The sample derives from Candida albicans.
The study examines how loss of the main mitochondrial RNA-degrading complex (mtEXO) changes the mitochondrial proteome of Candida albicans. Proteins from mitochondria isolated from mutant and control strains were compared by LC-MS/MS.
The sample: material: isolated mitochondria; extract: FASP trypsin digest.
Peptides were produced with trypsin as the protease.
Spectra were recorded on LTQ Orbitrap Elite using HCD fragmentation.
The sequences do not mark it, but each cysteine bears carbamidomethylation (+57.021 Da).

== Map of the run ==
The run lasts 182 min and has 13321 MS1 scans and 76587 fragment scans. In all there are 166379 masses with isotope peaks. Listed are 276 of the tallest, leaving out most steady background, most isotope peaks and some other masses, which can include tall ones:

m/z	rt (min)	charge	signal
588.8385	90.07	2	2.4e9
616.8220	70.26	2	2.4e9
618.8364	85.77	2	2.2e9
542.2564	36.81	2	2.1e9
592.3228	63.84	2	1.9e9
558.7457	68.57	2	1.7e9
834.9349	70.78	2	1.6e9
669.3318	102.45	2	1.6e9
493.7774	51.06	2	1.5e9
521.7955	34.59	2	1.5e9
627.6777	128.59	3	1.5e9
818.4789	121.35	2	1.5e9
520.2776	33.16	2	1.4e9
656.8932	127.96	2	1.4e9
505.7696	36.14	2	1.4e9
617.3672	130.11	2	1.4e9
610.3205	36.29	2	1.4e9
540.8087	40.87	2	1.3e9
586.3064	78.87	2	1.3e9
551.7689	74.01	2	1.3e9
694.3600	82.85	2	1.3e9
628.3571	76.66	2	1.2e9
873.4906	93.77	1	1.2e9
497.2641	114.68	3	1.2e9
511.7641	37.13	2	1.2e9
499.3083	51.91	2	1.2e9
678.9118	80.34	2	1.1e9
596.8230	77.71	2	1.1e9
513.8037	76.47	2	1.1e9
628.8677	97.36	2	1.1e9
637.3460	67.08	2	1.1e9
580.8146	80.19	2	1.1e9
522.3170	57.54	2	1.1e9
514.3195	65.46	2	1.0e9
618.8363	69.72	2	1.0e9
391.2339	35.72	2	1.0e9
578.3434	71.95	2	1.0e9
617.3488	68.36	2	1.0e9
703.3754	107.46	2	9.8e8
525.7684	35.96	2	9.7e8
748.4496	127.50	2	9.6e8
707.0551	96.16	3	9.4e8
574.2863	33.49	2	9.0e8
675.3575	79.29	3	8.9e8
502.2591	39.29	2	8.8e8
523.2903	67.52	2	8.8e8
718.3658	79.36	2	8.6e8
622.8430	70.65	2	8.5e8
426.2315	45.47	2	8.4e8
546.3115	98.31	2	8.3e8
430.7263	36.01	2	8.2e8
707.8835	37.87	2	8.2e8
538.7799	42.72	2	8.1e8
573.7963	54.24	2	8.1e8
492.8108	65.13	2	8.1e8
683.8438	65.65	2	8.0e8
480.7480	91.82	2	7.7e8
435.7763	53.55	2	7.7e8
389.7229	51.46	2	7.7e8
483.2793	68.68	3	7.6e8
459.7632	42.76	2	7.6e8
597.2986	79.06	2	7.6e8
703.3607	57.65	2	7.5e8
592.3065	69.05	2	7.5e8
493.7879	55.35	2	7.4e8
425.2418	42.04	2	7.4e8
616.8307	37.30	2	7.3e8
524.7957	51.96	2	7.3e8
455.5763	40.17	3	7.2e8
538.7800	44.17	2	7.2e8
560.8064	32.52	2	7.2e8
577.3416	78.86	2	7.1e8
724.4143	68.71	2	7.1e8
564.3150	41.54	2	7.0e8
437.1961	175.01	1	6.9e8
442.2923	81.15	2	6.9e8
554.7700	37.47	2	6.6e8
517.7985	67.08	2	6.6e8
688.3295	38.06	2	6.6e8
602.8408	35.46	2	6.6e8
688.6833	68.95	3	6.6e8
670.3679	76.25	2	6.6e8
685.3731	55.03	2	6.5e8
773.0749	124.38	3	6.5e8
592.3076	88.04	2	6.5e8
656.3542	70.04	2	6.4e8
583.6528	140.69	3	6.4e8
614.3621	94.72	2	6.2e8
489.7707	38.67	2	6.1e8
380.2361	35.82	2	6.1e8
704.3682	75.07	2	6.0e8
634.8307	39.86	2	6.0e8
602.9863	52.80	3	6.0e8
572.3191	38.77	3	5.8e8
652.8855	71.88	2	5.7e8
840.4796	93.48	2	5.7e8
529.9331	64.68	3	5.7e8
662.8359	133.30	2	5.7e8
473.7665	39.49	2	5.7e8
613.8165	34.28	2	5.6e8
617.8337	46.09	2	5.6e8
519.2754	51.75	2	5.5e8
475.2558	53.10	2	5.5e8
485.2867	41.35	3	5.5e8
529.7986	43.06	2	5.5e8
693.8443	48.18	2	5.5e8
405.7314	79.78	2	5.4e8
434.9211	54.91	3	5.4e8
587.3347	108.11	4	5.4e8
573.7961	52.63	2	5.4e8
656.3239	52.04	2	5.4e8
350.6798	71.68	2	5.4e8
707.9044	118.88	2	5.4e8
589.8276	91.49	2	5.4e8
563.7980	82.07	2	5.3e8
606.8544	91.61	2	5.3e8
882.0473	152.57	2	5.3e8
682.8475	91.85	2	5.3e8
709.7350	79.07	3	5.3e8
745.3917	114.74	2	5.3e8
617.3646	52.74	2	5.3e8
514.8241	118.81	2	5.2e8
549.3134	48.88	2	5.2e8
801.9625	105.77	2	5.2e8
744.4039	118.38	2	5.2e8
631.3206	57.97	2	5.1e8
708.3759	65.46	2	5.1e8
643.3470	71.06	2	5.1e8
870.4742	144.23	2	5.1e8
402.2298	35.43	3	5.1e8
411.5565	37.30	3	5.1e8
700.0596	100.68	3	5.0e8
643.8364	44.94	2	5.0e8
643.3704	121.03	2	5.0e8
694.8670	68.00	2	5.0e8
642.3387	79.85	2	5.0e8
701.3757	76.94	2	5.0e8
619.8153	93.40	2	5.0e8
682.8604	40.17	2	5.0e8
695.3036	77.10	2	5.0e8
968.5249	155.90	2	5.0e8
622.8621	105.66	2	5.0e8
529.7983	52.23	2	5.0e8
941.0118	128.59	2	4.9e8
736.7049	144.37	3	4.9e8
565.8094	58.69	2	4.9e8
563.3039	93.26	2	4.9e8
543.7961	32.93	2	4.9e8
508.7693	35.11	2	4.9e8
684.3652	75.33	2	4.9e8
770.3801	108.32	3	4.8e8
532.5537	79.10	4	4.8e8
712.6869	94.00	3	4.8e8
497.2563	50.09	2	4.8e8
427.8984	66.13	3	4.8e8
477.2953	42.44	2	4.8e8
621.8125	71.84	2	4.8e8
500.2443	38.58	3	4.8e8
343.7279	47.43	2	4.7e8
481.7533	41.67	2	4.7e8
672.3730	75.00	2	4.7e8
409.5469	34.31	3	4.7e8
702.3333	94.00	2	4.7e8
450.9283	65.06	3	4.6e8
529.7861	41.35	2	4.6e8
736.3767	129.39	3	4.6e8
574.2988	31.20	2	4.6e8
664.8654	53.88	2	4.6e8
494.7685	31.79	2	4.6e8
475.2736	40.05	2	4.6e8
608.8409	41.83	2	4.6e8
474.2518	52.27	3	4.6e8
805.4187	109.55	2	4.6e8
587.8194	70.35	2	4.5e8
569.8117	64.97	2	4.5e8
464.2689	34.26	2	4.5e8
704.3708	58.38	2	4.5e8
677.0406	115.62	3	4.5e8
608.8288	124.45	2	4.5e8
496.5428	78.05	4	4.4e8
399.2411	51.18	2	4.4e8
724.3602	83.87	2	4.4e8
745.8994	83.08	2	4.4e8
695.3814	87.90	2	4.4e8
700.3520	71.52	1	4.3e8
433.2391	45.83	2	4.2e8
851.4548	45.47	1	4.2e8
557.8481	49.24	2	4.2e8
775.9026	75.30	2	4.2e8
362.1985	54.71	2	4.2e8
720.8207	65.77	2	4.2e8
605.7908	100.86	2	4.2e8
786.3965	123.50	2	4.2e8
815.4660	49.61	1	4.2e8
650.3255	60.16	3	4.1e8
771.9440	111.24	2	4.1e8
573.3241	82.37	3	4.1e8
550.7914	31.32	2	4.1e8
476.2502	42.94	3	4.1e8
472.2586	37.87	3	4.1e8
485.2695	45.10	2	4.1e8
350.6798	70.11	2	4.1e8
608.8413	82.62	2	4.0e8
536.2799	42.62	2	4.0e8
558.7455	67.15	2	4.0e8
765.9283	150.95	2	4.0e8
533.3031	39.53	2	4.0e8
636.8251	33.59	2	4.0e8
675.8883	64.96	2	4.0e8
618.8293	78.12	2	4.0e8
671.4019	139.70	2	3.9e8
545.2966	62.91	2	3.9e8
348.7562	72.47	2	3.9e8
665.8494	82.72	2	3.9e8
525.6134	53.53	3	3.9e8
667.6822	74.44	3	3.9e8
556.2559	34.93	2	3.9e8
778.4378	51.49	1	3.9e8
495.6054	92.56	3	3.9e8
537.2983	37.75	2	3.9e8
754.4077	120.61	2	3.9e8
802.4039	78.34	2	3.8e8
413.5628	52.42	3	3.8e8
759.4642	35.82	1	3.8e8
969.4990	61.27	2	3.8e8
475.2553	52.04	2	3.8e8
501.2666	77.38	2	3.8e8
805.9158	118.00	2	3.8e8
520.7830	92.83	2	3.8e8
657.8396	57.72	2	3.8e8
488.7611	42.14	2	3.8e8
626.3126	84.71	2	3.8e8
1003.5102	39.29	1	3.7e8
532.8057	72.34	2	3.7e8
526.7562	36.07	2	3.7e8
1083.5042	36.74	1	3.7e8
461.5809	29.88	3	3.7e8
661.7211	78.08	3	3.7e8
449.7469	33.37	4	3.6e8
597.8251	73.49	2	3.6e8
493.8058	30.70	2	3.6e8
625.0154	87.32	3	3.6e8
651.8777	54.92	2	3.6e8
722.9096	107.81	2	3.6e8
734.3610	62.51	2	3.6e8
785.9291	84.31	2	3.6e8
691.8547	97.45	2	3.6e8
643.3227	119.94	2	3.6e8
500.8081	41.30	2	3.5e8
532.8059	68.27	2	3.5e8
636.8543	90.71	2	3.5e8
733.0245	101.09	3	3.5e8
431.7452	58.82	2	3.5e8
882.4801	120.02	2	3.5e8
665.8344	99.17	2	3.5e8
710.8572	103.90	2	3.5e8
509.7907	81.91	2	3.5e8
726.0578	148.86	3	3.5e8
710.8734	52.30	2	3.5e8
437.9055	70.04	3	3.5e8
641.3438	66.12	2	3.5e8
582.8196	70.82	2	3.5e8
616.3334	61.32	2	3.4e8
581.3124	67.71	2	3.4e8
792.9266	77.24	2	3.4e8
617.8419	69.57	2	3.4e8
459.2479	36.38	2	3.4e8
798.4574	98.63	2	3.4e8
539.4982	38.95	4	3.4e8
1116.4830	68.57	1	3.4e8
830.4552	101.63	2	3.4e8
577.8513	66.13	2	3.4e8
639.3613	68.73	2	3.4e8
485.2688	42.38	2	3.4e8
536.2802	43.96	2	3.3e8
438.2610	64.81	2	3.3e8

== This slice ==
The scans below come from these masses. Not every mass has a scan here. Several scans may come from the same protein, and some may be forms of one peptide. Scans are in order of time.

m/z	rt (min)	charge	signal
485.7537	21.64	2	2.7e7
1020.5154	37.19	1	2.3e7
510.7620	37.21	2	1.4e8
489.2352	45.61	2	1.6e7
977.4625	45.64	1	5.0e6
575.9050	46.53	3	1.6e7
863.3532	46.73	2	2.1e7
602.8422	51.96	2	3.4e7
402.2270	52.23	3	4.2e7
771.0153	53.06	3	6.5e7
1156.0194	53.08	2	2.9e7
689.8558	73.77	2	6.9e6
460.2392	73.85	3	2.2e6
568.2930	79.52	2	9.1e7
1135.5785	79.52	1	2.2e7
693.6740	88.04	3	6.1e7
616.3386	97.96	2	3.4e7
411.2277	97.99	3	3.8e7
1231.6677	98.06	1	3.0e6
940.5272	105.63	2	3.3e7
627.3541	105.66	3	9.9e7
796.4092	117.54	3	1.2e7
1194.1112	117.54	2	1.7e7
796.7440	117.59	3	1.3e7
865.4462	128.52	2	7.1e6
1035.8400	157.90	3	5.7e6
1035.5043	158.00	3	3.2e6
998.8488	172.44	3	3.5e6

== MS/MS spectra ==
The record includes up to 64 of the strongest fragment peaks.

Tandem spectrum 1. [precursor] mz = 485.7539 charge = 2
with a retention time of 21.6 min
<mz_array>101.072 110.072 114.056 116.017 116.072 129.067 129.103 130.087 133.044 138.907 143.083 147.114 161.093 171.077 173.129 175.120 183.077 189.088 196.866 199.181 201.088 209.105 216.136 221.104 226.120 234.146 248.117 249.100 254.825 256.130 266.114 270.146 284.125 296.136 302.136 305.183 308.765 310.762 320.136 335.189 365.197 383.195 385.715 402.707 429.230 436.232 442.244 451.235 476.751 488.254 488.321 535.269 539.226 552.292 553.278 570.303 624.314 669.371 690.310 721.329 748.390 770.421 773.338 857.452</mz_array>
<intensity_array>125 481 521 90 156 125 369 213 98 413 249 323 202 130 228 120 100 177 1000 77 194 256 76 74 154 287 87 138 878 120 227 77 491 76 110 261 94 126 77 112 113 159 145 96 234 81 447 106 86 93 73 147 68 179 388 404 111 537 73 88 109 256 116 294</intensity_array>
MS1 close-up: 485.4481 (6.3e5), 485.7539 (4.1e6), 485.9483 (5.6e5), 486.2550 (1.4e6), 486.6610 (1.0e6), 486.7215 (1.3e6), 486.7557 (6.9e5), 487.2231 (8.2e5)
First choice: [+42.0106]-ASTVQHASK
Reliability: almost certain
Assignments: 669.371 y6, 114.056 b1, 284.125 b3-H2O, 110.072 imm. H, 442.244 y4, 570.303 y5, 553.278 y5-NH3, 129.103 y1-H2O, 147.114 y1, 857.452 y8, 234.146 y2, 305.183 y3, 209.105 internal-HA, 770.421 y7, 429.230 y8^2, 130.087 y1-NH3, 161.093 internal-ST-CO, 201.088 b2, 552.292 y5-H2O, 189.088 internal-ST, 383.195 b4-H2O, 385.715 y7^2, 171.077 internal-ST-H2O, 101.072 imm. Q, 365.197 internal-VQH, 335.189 y6^2, 302.136 b3, 183.077 b2-H2O, 476.751 precursor-H2O^2, 436.232 internal-VQHA, 296.136 internal-HAS, 216.136 y2-H2O

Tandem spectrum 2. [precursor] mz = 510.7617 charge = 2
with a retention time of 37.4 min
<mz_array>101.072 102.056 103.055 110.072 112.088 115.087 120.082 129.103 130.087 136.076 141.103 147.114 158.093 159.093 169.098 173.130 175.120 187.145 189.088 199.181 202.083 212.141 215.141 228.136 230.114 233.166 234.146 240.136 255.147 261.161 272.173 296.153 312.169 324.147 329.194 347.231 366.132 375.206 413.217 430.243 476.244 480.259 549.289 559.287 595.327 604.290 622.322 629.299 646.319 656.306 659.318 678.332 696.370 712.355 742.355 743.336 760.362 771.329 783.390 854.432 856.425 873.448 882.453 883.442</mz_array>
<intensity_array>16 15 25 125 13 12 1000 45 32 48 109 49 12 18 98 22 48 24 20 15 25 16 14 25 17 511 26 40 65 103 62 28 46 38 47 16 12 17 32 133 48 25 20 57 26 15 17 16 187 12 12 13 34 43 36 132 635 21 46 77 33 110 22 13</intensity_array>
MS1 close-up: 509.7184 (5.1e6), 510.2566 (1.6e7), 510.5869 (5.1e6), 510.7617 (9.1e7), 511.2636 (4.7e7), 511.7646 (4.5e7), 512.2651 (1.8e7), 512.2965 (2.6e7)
First choice: FLNSETGPR
Reliability: almost certain
Assignments: 120.082 imm. F, 760.362 y7, 233.166 a2, 646.319 y6, 430.243 y4, 743.336 y7-NH3, 873.448 y8, 261.161 b2, 255.147 y2-NH3, 272.173 y2, 559.287 y5, 175.120 y1, 329.194 y3, 312.169 y3-NH3, 742.355 y7-H2O, 856.425 y8-NH3, 413.217 y4-NH3, 228.136 internal-LN, 202.083 internal-NS, 375.206 b3, 102.056 imm. E, 112.088 imm. R-NH3, 158.093 y1-NH3

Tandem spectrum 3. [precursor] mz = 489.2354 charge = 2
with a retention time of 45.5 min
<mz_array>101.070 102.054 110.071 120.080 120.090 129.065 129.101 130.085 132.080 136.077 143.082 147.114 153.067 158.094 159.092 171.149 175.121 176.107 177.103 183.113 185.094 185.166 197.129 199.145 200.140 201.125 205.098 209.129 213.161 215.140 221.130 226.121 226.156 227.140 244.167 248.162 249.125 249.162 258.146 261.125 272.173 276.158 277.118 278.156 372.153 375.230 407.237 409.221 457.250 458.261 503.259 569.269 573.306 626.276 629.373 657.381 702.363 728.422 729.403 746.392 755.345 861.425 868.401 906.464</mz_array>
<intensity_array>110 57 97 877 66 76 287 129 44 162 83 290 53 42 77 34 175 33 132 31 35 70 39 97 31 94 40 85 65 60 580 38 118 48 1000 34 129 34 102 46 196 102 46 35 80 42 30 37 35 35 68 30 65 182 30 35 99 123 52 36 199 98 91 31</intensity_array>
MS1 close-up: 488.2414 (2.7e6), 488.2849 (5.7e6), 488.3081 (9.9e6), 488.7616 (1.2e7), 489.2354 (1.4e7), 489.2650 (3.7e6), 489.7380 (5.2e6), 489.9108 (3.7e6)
First choice: AGFEDVDPK
Reliability: highly likely
Assignments: 244.167 y2, 120.080 imm. F, 147.114 y1, 129.101 y1-H2O, 130.085 y1-NH3, 226.156 y2-H2O, 101.070 a2, 129.065 b2, 102.054 imm. E, 227.140 y2-NH3, 458.261 y4

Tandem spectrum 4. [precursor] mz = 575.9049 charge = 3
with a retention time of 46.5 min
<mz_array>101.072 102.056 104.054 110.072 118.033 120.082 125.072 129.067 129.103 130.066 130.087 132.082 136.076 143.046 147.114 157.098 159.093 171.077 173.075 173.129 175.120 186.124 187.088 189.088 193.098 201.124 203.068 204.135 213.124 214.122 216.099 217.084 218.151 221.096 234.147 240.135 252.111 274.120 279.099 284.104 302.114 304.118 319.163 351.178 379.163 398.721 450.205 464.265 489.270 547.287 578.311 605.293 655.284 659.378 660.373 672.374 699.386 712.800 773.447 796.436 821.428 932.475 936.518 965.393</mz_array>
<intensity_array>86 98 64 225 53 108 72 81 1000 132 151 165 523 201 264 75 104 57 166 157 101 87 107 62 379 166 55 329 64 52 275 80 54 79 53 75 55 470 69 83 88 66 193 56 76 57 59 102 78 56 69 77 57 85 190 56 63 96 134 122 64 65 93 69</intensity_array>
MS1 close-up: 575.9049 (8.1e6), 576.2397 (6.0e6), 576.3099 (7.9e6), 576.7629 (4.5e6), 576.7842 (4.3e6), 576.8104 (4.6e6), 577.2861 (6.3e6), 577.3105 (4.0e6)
First choice: DWDSEKEQEEMDGK
Reliability: almost certain
Assignments: 129.103 y1-H2O, 274.120 a2, 204.135 y2, 147.114 y1, 319.163 y3, 130.087 y1-NH3, 159.093 imm. W, 102.056 imm. E, 712.800 y12^2, 302.114 b2, 186.124 y2-H2O, 101.072 imm. Q, 284.104 b2-H2O, 965.393 y8, 104.054 imm. M, 450.205 y4, 655.284 y11^2

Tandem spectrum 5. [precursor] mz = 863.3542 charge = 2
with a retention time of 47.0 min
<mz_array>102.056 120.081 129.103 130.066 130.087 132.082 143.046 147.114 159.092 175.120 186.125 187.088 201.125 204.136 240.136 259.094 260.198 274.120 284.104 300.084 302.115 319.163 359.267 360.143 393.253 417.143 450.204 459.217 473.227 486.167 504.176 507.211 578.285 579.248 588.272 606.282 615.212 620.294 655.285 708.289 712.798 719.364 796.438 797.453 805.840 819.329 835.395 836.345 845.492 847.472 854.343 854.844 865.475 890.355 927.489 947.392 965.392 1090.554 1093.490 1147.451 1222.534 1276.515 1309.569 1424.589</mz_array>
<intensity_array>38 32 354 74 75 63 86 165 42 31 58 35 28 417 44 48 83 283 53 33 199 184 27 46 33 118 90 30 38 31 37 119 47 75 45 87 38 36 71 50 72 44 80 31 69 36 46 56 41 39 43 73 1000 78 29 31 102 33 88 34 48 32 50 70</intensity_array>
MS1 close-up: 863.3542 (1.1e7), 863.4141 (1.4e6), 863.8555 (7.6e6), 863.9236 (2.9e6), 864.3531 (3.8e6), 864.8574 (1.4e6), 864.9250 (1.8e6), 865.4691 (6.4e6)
The same neutral mass as scan 4, at another charge. The peaks in common include that scan's b2, y1, y2, y3, y4, y8, y11^2 and y12^2.
First choice: DWDSEKEQEEMDGK
Reliability: almost certain
Assignments: 204.136 y2, 129.103 y1-H2O, 274.120 a2, 302.115 b2, 319.163 y3, 147.114 y1, 417.143 b3, 965.392 y8, 450.204 y4, 1093.490 y9, 890.355 b7, 579.248 y5, 130.087 y1-NH3, 854.844 precursor-NH3^2, 712.798 y12^2, 655.285 y11^2, 1424.589 y12, 805.840 y13^2, 186.125 y2-H2O, 836.345 y7, 284.104 b2-H2O, 1309.569 y11, 708.289 y6, 1222.534 y10, 259.094 internal-EE, 854.343 precursor-H2O^2, 159.092 imm. W, 615.212 b5-H2O, 102.056 imm. E, 504.176 b4, 819.329 y7-NH3, 1147.451 b9, 486.167 b4-H2O, 947.392 y8-H2O

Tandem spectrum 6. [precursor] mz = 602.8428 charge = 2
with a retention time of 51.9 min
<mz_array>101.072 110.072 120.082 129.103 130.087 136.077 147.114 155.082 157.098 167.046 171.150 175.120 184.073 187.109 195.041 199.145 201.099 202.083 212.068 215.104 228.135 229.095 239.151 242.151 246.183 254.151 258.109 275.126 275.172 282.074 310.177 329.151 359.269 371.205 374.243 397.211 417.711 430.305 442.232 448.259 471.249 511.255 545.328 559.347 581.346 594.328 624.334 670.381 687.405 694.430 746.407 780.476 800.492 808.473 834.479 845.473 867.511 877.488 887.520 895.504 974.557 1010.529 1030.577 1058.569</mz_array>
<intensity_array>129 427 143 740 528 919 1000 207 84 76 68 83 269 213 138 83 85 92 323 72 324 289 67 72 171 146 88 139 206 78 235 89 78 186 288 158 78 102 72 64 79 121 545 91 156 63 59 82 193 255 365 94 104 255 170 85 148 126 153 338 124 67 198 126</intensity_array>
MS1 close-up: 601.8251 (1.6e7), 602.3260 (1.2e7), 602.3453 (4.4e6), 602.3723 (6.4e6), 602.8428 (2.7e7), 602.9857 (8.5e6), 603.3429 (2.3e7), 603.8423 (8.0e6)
First choice: DVRPILNSYK
Reliability: almost certain
Assignments: 147.114 y1, 136.077 imm. Y, 129.103 y1-H2O, 545.328 y9^2, 130.087 y1-NH3, 895.504 b8, 228.135 internal-LN, 184.073 internal-NS-H2O, 808.473 b7, 694.430 b6, 310.177 y2, 187.109 a2, 1030.577 a9, 371.205 b3, 834.479 y7, 397.211 y3, 581.346 b5, 867.511 a8, 1058.569 b9, 877.488 b8-H2O, 511.255 y4, 780.476 a7, 202.083 internal-NS, 215.104 b2, 448.259 b8^2, 594.328 precursor-NH3^2, 624.334 y5
Another precursor seems to contribute: NNSSIQEALVK, 2+, precursor 601.83. Ions: 229.095 b2, 246.183 y2, 359.269 y3, 430.305 y4, 559.347 y5, 687.405 y6, 800.492 y7, 887.520 y8, 974.557 y9

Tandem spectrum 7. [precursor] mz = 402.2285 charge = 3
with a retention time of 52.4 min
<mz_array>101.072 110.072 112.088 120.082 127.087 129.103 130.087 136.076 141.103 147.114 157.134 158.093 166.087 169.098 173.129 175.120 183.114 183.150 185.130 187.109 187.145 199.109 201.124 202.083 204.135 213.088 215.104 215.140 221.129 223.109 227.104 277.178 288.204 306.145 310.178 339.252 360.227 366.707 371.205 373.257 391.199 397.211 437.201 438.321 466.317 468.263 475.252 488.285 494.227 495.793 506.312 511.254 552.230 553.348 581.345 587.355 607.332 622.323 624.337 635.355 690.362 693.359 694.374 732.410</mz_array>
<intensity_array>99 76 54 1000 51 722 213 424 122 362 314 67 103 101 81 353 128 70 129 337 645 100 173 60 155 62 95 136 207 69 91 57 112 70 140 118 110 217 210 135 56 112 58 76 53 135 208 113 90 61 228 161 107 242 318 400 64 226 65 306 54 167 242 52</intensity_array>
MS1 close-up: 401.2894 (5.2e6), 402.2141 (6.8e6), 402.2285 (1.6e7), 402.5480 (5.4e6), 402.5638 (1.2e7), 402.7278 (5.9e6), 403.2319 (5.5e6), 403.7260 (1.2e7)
Same neutral mass as scan 6, in a different charge state. The peaks in common include that scan's b2, b3, b5, y1, y2, y3, y4 and y5.
First choice: DVRPILNSYK
Reliability: almost certain
Assignments: 129.103 y1-H2O, 136.076 imm. Y, 147.114 y1, 187.109 a2, 581.345 b5, 553.348 a5, 130.087 y1-NH3, 371.205 b3, 511.254 y4, 310.178 y2, 468.263 b4, 397.211 y3, 199.109 y3^2, 215.104 b2, 494.227 y4-NH3, 624.337 y5, 495.793 y8^2, 112.088 imm. R-NH3, 466.317 internal-VRPI

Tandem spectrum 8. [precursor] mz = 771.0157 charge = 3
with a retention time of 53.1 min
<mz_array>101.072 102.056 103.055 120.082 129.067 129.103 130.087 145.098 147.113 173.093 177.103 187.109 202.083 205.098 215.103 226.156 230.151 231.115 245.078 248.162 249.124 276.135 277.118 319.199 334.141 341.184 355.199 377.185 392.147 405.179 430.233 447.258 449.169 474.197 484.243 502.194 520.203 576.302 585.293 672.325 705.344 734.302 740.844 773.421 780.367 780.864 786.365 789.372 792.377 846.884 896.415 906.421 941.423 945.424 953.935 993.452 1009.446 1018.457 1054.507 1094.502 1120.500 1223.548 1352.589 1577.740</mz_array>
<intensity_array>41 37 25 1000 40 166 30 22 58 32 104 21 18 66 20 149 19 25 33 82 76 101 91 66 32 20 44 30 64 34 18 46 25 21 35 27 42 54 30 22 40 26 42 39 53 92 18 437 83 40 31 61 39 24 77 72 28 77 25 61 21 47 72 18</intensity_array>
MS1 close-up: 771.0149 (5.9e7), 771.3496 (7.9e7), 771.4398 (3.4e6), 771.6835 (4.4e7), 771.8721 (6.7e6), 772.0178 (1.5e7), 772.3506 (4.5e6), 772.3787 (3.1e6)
Relative to scan 3, the neutral mass is about 1333.57 Da heavier. The peaks in common include that scan's b2 and y1. Moved by the same mass: scan 3's y2 to 1577.740 (y14 here).
First choice: AGFEDVDPKEETSNSEEQATK
Reliability: almost certain
Assignments: 120.082 imm. F, 789.372 y14^2, 129.103 y1-H2O, 226.156 internal-PK, 177.103 internal-GF-CO, 276.135 b3, 780.864 y14-NH3^2, 277.118 internal-FE, 792.377 y7, 248.162 y2, 953.935 y17^2, 1018.457 y18^2, 249.124 internal-FE-CO, 1352.589 y12, 993.452 y9, 205.098 internal-GF, 319.199 y3, 392.147 internal-FED, 906.421 y8, 1094.502 y10, 147.113 y1, 576.302 y5, 780.367 y14-H2O^2, 1223.548 y11, 447.258 y4, 355.199 internal-PKE, 520.203 b5, 740.844 y13^2, 101.072 a2, 129.067 b2, 705.344 y6, 846.884 y15^2, 102.056 imm. E, 484.243 internal-PKEE, 405.179 b4, 245.078 internal-ED, 334.141 internal-GFE, 173.093 internal-AT, 896.415 y16^2, 377.185 a4, 585.293 internal-PKEET, 130.087 y1-NH3, 1009.446 y18-H2O^2, 502.194 b5-H2O, 734.302 b7, 449.169 internal-GFED, 945.424 y17-NH3^2, 672.325 internal-PKEETS, 145.098 internal-AT-CO, 187.109 internal-DV-CO, 1120.500 y20^2, 215.103 internal-DV, 341.184 internal-DPK, 230.151 y2-H2O, 1577.740 y14, 430.233 y4-NH3, 202.083 internal-SN

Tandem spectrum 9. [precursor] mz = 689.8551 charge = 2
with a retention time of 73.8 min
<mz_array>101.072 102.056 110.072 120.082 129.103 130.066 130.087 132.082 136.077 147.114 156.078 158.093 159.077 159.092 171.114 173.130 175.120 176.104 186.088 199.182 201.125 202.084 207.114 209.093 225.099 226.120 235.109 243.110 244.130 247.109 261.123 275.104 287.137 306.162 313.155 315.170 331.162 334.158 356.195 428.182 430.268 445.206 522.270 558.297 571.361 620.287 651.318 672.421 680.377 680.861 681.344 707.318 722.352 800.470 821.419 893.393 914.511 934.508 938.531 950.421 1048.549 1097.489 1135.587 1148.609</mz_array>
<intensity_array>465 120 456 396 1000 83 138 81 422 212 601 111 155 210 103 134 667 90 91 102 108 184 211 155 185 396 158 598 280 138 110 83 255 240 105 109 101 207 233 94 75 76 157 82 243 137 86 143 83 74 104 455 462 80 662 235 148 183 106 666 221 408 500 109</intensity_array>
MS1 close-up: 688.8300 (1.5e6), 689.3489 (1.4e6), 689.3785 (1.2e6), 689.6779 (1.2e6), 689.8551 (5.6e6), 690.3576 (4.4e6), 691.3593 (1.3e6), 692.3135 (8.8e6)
First choice: DKSNIVAEFAER
Reliability: almost certain
Assignments: 175.120 y1, 821.419 y7, 1135.587 y10, 722.352 y6, 226.120 b2-H2O, 120.082 imm. F, 244.130 b2, 287.137 y2-NH3, 356.195 b7-NH3^2, 1048.549 y9, 934.508 y8, 522.270 y4, 102.056 imm. E, 158.093 y1-NH3, 315.170 internal-SNI, 313.155 b3-H2O, 681.344 precursor-NH3^2, 331.162 b3, 428.182 b4-NH3, 651.318 y5, 558.297 b5, 445.206 b4, 680.861 precursor-H2O^2

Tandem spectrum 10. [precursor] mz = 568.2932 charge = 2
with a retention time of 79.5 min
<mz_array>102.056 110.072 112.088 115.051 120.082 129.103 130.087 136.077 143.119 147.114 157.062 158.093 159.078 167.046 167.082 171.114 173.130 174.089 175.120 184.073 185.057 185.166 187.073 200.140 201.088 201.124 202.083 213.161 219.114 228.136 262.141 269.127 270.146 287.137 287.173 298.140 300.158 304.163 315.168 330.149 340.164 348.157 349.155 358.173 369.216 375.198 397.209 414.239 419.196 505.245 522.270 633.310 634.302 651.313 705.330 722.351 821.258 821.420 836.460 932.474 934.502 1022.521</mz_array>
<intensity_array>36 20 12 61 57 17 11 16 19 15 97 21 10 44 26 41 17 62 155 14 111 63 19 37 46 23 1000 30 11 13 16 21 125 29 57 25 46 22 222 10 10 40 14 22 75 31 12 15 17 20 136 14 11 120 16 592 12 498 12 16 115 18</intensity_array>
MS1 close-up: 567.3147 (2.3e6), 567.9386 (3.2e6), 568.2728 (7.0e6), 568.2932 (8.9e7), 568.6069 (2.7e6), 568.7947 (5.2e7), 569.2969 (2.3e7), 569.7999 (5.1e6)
Relative to scan 9, the neutral mass is about 243.12 Da lighter. The peaks in common include that scan's y1, y4, y5, y6, y7 and y8. Moved by the same mass: that scan's b4 to 202.083 (b2 here), b5 to 315.168 (b3 here).
First choice: SNIVAEFAER
Reliability: almost certain
Assignments: 202.083 b2, 722.351 y6, 821.420 y7, 315.168 b3, 175.120 y1, 522.270 y4, 651.313 y5, 934.502 y8, 185.057 b2-NH3, 185.166 internal-IV-CO, 174.089 a2, 120.082 imm. F, 287.173 a3, 201.088 internal-AE, 300.158 internal-VAE, 171.114 internal-VA, 348.157 internal-AEF, 200.140 internal-NI-CO, 102.056 imm. E, 375.198 y3, 213.161 internal-IV, 287.137 y2-NH3, 298.140 b3-NH3, 358.173 y3-NH3, 304.163 y2, 158.093 y1-NH3, 505.245 y4-NH3, 143.119 internal-VA-CO, 419.196 internal-AEFA, 705.330 y6-NH3, 414.239 b4, 184.073 b2-H2O, 228.136 internal-NI, 112.088 imm. R-NH3, 397.209 b4-NH3, 219.114 internal-FA, 330.149 internal-AEF-H2O

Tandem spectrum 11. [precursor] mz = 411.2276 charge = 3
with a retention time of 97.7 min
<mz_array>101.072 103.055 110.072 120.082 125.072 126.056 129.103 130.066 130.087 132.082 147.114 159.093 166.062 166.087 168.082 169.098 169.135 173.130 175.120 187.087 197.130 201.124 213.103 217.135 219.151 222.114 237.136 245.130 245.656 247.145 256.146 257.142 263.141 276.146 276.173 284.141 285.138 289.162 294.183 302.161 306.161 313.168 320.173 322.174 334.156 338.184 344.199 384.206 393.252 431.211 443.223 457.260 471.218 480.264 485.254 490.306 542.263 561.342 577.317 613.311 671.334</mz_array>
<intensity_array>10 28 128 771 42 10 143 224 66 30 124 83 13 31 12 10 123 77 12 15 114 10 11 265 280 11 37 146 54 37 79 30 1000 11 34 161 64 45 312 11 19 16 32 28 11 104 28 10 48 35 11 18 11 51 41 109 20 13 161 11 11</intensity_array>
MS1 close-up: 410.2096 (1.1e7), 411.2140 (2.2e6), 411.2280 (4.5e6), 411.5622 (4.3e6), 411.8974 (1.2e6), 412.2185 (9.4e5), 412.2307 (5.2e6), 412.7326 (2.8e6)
First choice: TVHFWAPVFK
Reliability: almost certain
Assignments: 120.082 imm. F, 294.183 y2, 129.103 y1-H2O, 110.072 imm. H, 147.114 y1, 197.130 y3^2, 490.306 y4, 338.184 b3, 159.093 imm. W, 173.130 a2, 130.087 y1-NH3, 245.656 y4^2, 393.252 y3, 485.254 b4, 276.173 y2-H2O, 320.173 b3-H2O, 344.199 internal-PVF, 457.260 a4, 561.342 y5, 471.218 internal-HFW, 671.334 b5, 201.124 b2, 384.206 internal-VHF

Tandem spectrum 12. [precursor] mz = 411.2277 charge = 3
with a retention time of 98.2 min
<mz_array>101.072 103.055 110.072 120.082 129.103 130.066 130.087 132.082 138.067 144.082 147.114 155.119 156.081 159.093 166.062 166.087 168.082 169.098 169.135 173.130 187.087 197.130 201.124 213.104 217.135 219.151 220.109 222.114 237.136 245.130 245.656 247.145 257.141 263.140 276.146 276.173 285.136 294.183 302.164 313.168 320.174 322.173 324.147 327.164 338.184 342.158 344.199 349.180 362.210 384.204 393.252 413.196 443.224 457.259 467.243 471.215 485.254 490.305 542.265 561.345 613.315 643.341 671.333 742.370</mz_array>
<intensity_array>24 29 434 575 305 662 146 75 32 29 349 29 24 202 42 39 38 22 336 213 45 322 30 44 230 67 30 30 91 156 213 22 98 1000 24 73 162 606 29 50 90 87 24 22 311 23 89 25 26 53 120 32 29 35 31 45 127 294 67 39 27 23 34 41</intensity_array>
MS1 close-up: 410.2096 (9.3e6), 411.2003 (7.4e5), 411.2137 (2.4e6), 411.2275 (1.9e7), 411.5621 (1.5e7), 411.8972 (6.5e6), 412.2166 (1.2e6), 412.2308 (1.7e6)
Same precursor as scan 11. The peaks in common include that scan's b5, y1, y2, y3, y3^2, y4, y4^2 and y5.
First choice: TVHFWAPVFK
Reliability: almost certain
Assignments: 294.183 y2, 120.082 imm. F, 110.072 imm. H, 147.114 y1, 197.130 y3^2, 338.184 b3, 129.103 y1-H2O, 490.305 y4, 245.656 y4^2, 173.130 a2, 159.093 imm. W, 285.136 internal-HF, 130.087 y1-NH3, 485.254 b4, 393.252 y3, 257.141 internal-HF-CO, 237.136 internal-VH, 320.174 b3-H2O, 344.199 internal-PVF, 276.173 y2-H2O, 219.151 internal-VF-CO, 384.204 internal-VHF, 471.215 internal-HFW, 742.370 b6, 561.345 y5, 457.259 a4, 671.333 b5, 467.243 b4-H2O, 201.124 b2, 643.341 a5, 169.098 internal-AP, 247.145 internal-VF, 327.164 b5-H2O^2

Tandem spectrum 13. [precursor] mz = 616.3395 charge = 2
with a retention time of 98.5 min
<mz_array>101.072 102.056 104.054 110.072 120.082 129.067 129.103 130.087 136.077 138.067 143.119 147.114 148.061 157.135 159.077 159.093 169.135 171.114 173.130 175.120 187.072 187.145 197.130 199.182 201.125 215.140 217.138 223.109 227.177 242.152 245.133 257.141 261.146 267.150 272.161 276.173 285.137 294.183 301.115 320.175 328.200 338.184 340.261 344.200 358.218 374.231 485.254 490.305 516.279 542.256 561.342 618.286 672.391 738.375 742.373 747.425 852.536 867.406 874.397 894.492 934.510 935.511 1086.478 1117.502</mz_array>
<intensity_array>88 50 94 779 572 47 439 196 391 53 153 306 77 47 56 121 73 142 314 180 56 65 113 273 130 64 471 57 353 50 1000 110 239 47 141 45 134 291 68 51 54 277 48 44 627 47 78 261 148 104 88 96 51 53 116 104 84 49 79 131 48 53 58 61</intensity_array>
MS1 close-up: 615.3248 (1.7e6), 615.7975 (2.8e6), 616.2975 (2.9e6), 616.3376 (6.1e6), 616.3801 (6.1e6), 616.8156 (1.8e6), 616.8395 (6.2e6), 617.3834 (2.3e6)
The same neutral mass as scan 12, at another charge and at about the same time. The peaks in common include scan 12's b2, b3, b4, b6, y1, y2, y4 and y5.
First choice: TVHFWAPVFK
Reliability: almost certain
Assignments: 110.072 imm. H, 120.082 imm. F, 129.103 y1-H2O, 173.130 a2, 147.114 y1, 294.183 y2, 338.184 b3, 490.305 y4, 130.087 y1-NH3, 516.279 y8^2, 894.492 y7, 201.125 b2, 159.093 imm. W, 742.373 b6, 747.425 y6, 542.256 internal-HFWA, 561.342 y5, 485.254 b4, 320.175 b3-H2O, 276.173 y2-H2O, 344.200 internal-PVF

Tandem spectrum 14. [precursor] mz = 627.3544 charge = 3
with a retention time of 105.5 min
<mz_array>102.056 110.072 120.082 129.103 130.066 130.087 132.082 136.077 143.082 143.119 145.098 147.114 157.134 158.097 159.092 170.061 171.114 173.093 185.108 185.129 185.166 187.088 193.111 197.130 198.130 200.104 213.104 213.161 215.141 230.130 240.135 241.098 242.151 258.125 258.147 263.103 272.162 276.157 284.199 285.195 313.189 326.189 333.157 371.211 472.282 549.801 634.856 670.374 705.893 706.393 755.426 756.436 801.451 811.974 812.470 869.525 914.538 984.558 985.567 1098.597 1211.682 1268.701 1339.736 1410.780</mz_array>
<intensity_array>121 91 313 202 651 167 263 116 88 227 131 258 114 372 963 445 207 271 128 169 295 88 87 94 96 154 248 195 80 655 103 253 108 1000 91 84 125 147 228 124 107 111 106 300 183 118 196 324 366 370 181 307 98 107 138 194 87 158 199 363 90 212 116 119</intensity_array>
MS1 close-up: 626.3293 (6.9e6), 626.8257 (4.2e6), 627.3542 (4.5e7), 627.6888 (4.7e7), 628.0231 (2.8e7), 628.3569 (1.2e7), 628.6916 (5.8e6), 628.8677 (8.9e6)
First choice: WALVAAGLNDIQRPVEK
Reliability: almost certain
Assignments: 258.125 b2, 159.092 imm. W, 230.130 a2, 706.393 y13^2 iso1, 705.893 y13^2, 1098.597 y9, 670.374 y12^2, 756.436 y6, 371.211 b3, 185.166 internal-LV-CO, 147.114 y1, 284.199 internal-ALV, 143.119 internal-VA-CO, 1268.701 y11, 171.114 internal-VA, 129.103 y1-H2O, 634.856 y11^2, 213.161 internal-LV, 869.525 y7, 472.282 y4, 755.426 y14^2, 185.129 internal-AL, 130.087 y1-NH3, 984.558 y8, 200.104 internal-AAG, 276.157 y2, 812.470 y15^2 iso1, 102.056 imm. E, 1410.780 y13, 549.801 y9^2, 1339.736 y12, 157.134 internal-AL-CO, 242.151 internal-IQ, 313.189 internal-AAGL, 811.974 y15^2, 197.130 internal-PV, 258.147 y2-H2O, 1211.682 y10, 143.082 internal-AA

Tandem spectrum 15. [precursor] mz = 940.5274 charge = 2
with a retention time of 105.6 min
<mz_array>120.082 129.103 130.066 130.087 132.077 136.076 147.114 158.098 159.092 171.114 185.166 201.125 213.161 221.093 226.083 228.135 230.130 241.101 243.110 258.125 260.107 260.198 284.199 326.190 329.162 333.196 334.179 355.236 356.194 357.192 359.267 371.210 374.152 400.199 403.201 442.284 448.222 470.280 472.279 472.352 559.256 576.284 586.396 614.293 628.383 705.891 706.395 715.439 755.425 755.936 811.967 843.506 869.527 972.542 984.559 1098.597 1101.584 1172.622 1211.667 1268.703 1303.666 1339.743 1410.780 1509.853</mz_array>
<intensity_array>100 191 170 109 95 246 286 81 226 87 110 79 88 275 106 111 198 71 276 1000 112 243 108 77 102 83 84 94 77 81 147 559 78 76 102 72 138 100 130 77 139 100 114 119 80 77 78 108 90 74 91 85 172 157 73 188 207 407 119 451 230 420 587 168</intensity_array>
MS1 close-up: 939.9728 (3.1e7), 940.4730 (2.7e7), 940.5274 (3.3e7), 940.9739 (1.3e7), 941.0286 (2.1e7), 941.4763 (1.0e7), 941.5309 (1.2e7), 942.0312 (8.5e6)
Same neutral mass as scan 14, at another charge and at about the same time. Shared peaks include scan 14's y8, y9, y11, y12, y13, y13^2, y14^2 and y15^2.
First choice: WALVAAGLNDIQRPVEK
Reliability: almost certain
Assignments: 258.125 b2, 1410.780 y13, 371.210 b3, 1268.703 y11, 1339.743 y12, 147.114 y1, 159.092 imm. W, 230.130 a2, 129.103 y1-H2O, 1098.597 y9, 869.527 y7, 1509.853 y14, 472.279 y4, 228.135 internal-LN, 185.166 internal-LV-CO, 130.087 y1-NH3, 284.199 internal-ALV, 470.280 b4, 355.236 internal-ALVA, 811.967 y15^2, 755.425 y14^2, 213.161 internal-LV, 171.114 internal-VA, 628.383 y5, 706.395 y13^2 iso1, 705.891 y13^2, 356.194 internal-AGLN, 984.559 y8, 442.284 a4
Another precursor seems to contribute: YGLNQMAEEQENLVLK, 2+, precursor 939.97. Ions: 221.093 b2, 260.198 y2, 334.179 b3, 359.267 y3, 448.222 b4, 472.352 y4, 576.284 b5, 586.396 y5, 715.439 y6, 972.542 y8, 1101.584 y9, 1172.622 y10, 1303.666 y11

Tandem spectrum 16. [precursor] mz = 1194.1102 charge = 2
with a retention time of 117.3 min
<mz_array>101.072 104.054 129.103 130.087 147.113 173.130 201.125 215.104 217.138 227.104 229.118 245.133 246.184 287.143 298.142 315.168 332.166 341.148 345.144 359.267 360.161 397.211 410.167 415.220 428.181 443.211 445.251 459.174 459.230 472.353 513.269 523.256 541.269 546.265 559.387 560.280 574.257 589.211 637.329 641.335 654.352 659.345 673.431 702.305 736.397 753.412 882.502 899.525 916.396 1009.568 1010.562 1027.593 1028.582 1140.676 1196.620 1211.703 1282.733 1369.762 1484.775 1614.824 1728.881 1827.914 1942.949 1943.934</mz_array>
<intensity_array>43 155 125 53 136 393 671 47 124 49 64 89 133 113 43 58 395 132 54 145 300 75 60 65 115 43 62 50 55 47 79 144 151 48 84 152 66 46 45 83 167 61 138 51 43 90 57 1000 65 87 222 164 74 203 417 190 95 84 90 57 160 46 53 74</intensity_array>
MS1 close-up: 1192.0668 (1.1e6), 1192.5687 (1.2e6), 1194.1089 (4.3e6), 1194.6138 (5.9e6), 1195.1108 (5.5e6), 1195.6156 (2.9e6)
First choice: TVMIDVDEDSAALQPENSIIVK
Reliability: almost certain
Assignments: 899.525 y8, 201.125 b2, 332.166 b3, 173.130 a2, 360.161 internal-MID, 1010.562 y9-NH3, 1140.676 y10, 1211.703 y11, 654.352 internal-PENSII, 1027.593 y9, 1728.881 y16, 104.054 imm. M, 560.280 b5, 541.269 internal-PENSI, 359.267 y3, 673.431 y6, 147.113 y1, 246.184 y2, 341.148 internal-PEN, 129.103 y1-H2O, 217.138 internal-MI-CO, 428.181 internal-PENS, 1282.733 y12, 1484.775 y14, 245.133 internal-MI, 1009.568 y9-H2O, 1369.762 y13, 559.387 y5, 641.335 b6-H2O, 229.118 internal-ID, 445.251 b4, 659.345 b6, 315.168 internal-NSI, 882.502 y8-NH3, 459.230 internal-VMID, 345.144 internal-DSAA, 1942.949 y18, 130.087 y1-NH3, 459.174 internal-DVDE, 227.104 internal-PE, 215.104 internal-DV, 472.353 y4, 1827.914 y17, 101.072 imm. Q

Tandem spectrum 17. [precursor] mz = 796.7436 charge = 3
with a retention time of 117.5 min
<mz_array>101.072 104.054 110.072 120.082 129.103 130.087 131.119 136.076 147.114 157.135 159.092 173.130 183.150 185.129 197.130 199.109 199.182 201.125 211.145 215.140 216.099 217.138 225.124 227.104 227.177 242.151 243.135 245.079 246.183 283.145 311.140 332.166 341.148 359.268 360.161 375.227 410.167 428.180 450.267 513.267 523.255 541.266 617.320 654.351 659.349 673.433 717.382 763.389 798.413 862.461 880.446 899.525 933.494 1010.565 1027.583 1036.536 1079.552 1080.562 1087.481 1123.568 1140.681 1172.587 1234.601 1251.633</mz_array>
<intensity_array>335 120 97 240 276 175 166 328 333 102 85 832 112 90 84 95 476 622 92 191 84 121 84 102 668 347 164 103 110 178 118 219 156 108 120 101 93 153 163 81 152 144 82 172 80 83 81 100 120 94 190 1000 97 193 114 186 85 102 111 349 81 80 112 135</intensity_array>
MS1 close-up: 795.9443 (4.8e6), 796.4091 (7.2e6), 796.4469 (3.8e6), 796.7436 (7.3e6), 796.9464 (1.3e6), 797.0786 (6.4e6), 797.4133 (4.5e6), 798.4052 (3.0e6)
First choice: TVMIDVDEDSAALQPENSIIVK picked at isotope +1
Reliability: highly likely
Assignments: 899.525 y8, 173.130 a2, 201.125 b2, 101.072 imm. Q, 147.114 y1, 129.103 y1-H2O, 332.166 b3, 1010.565 y9-NH3, 130.087 y1-NH3, 654.351 internal-PENSII, 450.267 y8^2, 341.148 internal-PEN, 428.180 internal-PENS, 541.266 internal-PENSI, 104.054 imm. M, 360.161 internal-MID, 1027.583 y9, 246.183 y2, 359.268 y3, 673.433 y6, 659.349 b6

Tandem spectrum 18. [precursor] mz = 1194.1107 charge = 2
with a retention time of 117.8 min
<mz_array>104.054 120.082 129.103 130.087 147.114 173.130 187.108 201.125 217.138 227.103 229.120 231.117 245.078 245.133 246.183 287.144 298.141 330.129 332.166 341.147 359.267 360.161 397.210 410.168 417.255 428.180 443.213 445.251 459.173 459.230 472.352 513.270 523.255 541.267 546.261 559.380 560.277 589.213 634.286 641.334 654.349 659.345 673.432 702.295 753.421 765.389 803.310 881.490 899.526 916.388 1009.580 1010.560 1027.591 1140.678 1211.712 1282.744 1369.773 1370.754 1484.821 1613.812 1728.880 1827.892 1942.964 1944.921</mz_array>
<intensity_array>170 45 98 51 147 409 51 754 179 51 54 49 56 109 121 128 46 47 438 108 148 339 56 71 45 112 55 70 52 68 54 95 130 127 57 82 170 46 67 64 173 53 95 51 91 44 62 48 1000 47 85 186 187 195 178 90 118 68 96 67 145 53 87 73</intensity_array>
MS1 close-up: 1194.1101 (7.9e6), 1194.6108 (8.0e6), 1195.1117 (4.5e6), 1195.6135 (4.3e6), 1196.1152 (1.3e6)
Same precursor as scan 16. The peaks in common include that scan's y8, y9, y10, y11, y12, y13, y16 and y18.
First choice: TVMIDVDEDSAALQPENSIIVK
Reliability: almost certain
Assignments: 899.526 y8, 201.125 b2, 332.166 b3, 173.130 a2, 360.161 internal-MID, 1140.678 y10, 1027.591 y9, 1010.560 y9-NH3, 217.138 internal-MI-CO, 1211.712 y11, 654.349 internal-PENSII, 104.054 imm. M, 560.277 b5, 359.267 y3, 147.114 y1, 1728.880 y16, 541.267 internal-PENSI, 246.183 y2, 1369.773 y13, 428.180 internal-PENS, 245.133 internal-MI, 341.147 internal-PEN, 129.103 y1-H2O, 1484.821 y14, 673.432 y6, 1282.744 y12, 1942.964 y18, 1009.580 y9-H2O, 559.380 y5, 445.251 b4, 459.230 internal-VMID, 641.334 b6-H2O, 245.078 internal-DE, 472.352 y4, 229.120 internal-ID, 659.345 b6, 459.173 internal-DVDE, 227.103 internal-PE, 130.087 y1-NH3, 231.117 internal-VM, 330.129 internal-DVD, 417.255 a4

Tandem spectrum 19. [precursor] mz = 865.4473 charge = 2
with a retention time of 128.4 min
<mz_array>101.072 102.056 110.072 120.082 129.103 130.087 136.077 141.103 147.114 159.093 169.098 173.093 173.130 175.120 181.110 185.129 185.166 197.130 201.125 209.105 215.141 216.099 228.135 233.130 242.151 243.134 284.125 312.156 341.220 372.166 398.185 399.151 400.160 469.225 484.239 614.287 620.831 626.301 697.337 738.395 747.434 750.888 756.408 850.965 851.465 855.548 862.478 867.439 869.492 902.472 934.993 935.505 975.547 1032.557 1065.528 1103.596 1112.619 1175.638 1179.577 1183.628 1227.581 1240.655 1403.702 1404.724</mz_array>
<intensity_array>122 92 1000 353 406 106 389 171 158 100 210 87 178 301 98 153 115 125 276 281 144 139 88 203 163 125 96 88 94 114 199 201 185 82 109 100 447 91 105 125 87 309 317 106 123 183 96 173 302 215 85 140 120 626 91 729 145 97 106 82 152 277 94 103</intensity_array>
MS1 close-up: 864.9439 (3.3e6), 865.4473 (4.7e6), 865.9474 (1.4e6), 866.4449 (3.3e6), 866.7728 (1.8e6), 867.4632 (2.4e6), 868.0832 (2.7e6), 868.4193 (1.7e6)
First choice: LDPYHAYISYALFR picked at isotope +1
Reliability: almost certain
Assignments: 110.072 imm. H, 1103.596 y9, 1032.557 y8, 620.831 y10^2, 136.077 imm. Y, 120.082 imm. F, 756.408 y6, 750.888 y12^2, 869.492 y7, 175.120 y1, 209.105 internal-HA, 1240.655 y10, 201.125 a2, 398.185 internal-PYH, 185.129 internal-AL, 738.395 y6-H2O, 372.166 internal-YHA, 697.337 b6, 181.110 internal-HA-CO, 626.301 b5, 469.225 internal-PYHA

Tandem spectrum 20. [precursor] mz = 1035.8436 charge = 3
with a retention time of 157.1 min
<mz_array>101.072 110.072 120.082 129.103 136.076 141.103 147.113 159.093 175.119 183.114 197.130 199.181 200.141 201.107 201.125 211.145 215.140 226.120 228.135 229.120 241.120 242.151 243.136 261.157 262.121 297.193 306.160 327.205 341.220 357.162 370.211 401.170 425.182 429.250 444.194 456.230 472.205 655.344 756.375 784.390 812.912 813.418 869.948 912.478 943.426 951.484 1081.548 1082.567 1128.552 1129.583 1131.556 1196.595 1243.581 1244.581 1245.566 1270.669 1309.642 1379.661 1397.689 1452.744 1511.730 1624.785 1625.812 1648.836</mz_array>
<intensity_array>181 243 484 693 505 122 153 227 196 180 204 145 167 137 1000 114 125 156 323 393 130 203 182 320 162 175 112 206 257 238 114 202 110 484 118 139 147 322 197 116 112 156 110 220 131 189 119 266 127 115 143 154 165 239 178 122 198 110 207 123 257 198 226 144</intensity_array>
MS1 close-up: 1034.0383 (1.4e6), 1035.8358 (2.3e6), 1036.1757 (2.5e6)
First choice: DLGDSPMQVFNYILN[+0.9840]GDAAAVKEPEPAKN picked at isotope +1
Reliability: highly likely
Assignments: 201.125 a2, 136.076 imm. Y, 429.250 y4, 120.082 imm. F, 229.120 b2, 655.344 y6, 261.157 y2, 1511.730 y15, 357.162 internal-PMQ, 912.478 y8, 242.151 internal-AAV, 401.170 b4, 756.375 y15^2, 101.072 imm. Q, 297.193 internal-PAK, 813.418 y16^2 iso1, 456.230 internal-PMQV, 943.426 b9, 1081.548 y20^2, 444.194 internal-SPMQ, 784.390 y7, 812.912 y16^2, 425.182 internal-FNY

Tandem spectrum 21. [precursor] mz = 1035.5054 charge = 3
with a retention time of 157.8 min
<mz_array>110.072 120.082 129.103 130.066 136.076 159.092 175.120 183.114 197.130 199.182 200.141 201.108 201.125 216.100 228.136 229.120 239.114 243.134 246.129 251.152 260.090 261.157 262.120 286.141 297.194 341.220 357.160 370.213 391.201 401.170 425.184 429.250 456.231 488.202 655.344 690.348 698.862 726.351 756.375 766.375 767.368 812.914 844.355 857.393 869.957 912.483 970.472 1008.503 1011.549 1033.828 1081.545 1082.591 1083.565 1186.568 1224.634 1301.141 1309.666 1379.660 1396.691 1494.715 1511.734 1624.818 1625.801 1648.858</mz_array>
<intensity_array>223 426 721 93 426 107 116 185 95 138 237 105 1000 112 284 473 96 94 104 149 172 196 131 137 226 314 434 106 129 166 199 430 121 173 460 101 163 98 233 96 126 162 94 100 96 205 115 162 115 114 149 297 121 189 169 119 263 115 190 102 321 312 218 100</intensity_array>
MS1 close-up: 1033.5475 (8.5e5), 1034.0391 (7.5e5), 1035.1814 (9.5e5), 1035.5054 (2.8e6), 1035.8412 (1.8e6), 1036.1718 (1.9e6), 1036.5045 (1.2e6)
First choice: DLGDSPMQVFNYILN[+0.9840]GDAAAVKEPEPAKN
Reliability: almost certain
Assignments: 201.125 a2, 229.120 b2, 655.344 y6, 357.160 internal-PMQ, 429.250 y4, 120.082 imm. F, 136.076 imm. Y, 1511.734 y15, 1624.818 y16, 1082.591 y10, 228.136 internal-QV, 200.141 internal-AK, 756.375 y15^2, 297.194 internal-PAK, 912.483 y8, 425.184 internal-FNY, 261.157 y2, 488.202 b5, 260.090 internal-GDS, 401.170 b4, 698.862 y14^2, 812.914 y16^2, 1081.545 y20^2, 286.141 b3, 262.120 internal-FN, 391.201 internal-NYI, 767.368 y7-NH3, 456.231 internal-PMQV, 1011.549 y9, 1494.715 y15-NH3, 690.348 y14-NH3^2, 766.375 y7-H2O, 844.355 b8

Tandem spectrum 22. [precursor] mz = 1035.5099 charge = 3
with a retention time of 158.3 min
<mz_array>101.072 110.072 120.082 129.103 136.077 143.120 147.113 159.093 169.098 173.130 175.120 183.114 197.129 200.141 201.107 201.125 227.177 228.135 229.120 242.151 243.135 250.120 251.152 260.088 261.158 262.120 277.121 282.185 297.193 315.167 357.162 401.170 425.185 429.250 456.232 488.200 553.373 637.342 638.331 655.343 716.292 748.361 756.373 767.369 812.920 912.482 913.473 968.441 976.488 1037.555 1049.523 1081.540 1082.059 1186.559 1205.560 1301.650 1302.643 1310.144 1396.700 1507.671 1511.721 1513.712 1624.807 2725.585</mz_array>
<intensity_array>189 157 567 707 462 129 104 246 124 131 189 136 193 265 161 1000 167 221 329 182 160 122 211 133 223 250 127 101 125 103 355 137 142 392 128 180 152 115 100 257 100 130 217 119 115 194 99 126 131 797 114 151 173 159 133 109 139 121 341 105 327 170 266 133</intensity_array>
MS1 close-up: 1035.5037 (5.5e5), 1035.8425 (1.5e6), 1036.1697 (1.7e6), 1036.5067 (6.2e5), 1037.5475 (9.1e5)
Same precursor as scan 21. The peaks in common include that scan's y4, y6, y8, y15, y15^2, y16, y16^2 and y20^2.
First choice: DLGDSPMQVFNYILN[+0.9840]GDAAAVKEPEPAKN
Reliability: highly likely
Assignments: 201.125 a2, 120.082 imm. F, 136.077 imm. Y, 429.250 y4, 357.162 internal-PMQ, 1396.700 y14, 229.120 b2, 1511.721 y15, 1624.807 y16, 200.141 internal-AK, 655.343 y6, 262.120 internal-FN, 261.158 y2, 228.135 internal-QV, 756.373 y15^2, 912.482 y8, 101.072 imm. Q, 242.151 internal-AAV, 488.200 b5, 227.177 internal-IL, 1081.540 y20^2, 425.185 internal-FNY, 401.170 b4, 260.088 internal-GDS, 456.232 internal-PMQV, 297.193 internal-PAK, 169.098 internal-PA, 767.369 y7-NH3, 812.920 y16^2, 637.342 y6-H2O, 315.167 y3-NH3, 716.292 b7

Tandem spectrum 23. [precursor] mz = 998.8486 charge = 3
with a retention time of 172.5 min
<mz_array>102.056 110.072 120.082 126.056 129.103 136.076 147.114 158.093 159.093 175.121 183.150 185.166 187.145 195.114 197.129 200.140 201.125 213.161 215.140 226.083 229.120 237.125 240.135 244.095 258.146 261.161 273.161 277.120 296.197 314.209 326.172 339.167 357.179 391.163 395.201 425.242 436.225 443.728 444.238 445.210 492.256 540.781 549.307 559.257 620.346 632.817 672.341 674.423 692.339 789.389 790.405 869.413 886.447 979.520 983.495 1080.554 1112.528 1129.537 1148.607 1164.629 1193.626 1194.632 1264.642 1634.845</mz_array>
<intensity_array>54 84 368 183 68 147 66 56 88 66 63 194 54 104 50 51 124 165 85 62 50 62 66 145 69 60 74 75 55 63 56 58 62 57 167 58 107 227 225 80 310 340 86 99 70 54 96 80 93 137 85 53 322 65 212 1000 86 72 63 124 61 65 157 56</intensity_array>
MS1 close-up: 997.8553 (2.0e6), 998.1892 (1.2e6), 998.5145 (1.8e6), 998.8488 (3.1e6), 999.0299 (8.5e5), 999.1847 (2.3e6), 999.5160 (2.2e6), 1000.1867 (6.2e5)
First choice: LGSLFTFFSEPAFENLLPPPPPEQYR picked at isotope +1
Reliability: highly likely
Assignments: 1080.554 y9, 120.082 imm. F, 540.781 y9^2, 886.447 y7, 492.256 y8^2, 443.728 y7^2, 983.495 y8, 395.201 y6^2, 136.076 imm. Y, 244.095 internal-EN, 789.389 y6, 201.125 internal-SL, 195.114 internal-PP, 559.257 internal-PAFEN, 672.341 internal-PAFENL, 692.339 y5, 445.210 internal-EPAF, 277.120 internal-FE, 258.146 b3, 175.121 y1, 240.135 b3-H2O, 1194.632 y10 iso1, 226.083 internal-EN-H2O, 357.179 internal-ENL, 1193.626 y10, 261.161 internal-LF, 339.167 internal-ENL-H2O, 391.163 internal-FEN, 158.093 y1-NH3, 102.056 imm. E, 869.413 y7-NH3

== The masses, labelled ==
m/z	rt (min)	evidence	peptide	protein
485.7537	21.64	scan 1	[+42.0106]-ASTVQHASK	Mitochondrial pyruvate carrier (Q5A328)
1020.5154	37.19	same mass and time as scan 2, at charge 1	FLNSETGPR	Mitochondrial pyruvate carrier (Q5A328)
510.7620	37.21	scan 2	FLNSETGPR	Mitochondrial pyruvate carrier (Q5A328)
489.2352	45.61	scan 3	AGFEDVDPK	TIM50
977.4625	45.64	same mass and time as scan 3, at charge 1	AGFEDVDPK	TIM50
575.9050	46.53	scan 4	DWDSEKEQEEMDGK	TIM50
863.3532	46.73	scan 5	DWDSEKEQEEMDGK	TIM50
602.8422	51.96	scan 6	DVRPILNSYK	TIM50
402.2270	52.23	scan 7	DVRPILNSYK	TIM50
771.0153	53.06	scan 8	AGFEDVDPKEETSNSEEQATK	TIM50
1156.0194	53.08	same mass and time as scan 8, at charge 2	AGFEDVDPKEETSNSEEQATK	TIM50
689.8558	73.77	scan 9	DKSNIVAEFAER	TIM50
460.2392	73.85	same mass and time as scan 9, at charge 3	DKSNIVAEFAER	TIM50
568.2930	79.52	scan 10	SNIVAEFAER	TIM50
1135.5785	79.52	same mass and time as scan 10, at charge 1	SNIVAEFAER	TIM50
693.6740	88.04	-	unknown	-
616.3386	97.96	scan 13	TVHFWAPVFK	Mitochondrial pyruvate carrier (Q5A328)
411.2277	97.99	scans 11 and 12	TVHFWAPVFK	Mitochondrial pyruvate carrier (Q5A328)
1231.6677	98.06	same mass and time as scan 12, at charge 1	TVHFWAPVFK	Mitochondrial pyruvate carrier (Q5A328)
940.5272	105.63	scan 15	WALVAAGLNDIQRPVEK	Mitochondrial pyruvate carrier (Q5A328)
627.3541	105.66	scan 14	WALVAAGLNDIQRPVEK	Mitochondrial pyruvate carrier (Q5A328)
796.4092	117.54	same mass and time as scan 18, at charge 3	TVMIDVDEDSAALQPENSIIVK	TIM50
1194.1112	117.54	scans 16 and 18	TVMIDVDEDSAALQPENSIIVK	TIM50
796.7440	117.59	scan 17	TVMIDVDEDSAALQPENSIIVK picked at isotope +1	TIM50
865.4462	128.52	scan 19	LDPYHAYISYALFR picked at isotope +1	TIM50
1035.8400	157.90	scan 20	DLGDSPMQVFNYILN[+0.9840]GDAAAVKEPEPAKN picked at isotope +1	Mitochondrial pyruvate carrier (Q5A328)
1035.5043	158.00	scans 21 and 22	DLGDSPMQVFNYILN[+0.9840]GDAAAVKEPEPAKN	Mitochondrial pyruvate carrier (Q5A328)
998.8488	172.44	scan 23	LGSLFTFFSEPAFENLLPPPPPEQYR picked at isotope +1	TIM50

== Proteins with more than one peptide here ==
- Scans 1, 2, 11, 12, 13, 14, 15, 20, 21 and 22: 5 peptides of Mitochondrial pyruvate carrier (CAALFM_CR08610WA, Q5A328). These scans cover residues 2-10, 14-49 and 104-132 of its 132 residues.
- Scans 3, 4, 5, 6, 7, 8, 9, 10, 16, 17, 18, 19 and 23: 9 peptides of Mitochondrial import inner membrane translocase subunit TIM50 (TIM50, Q59W44). These scans cover residues 66-86, 128-141, 160-185, 248-261, 285-306 and 333-354 of its 469 residues.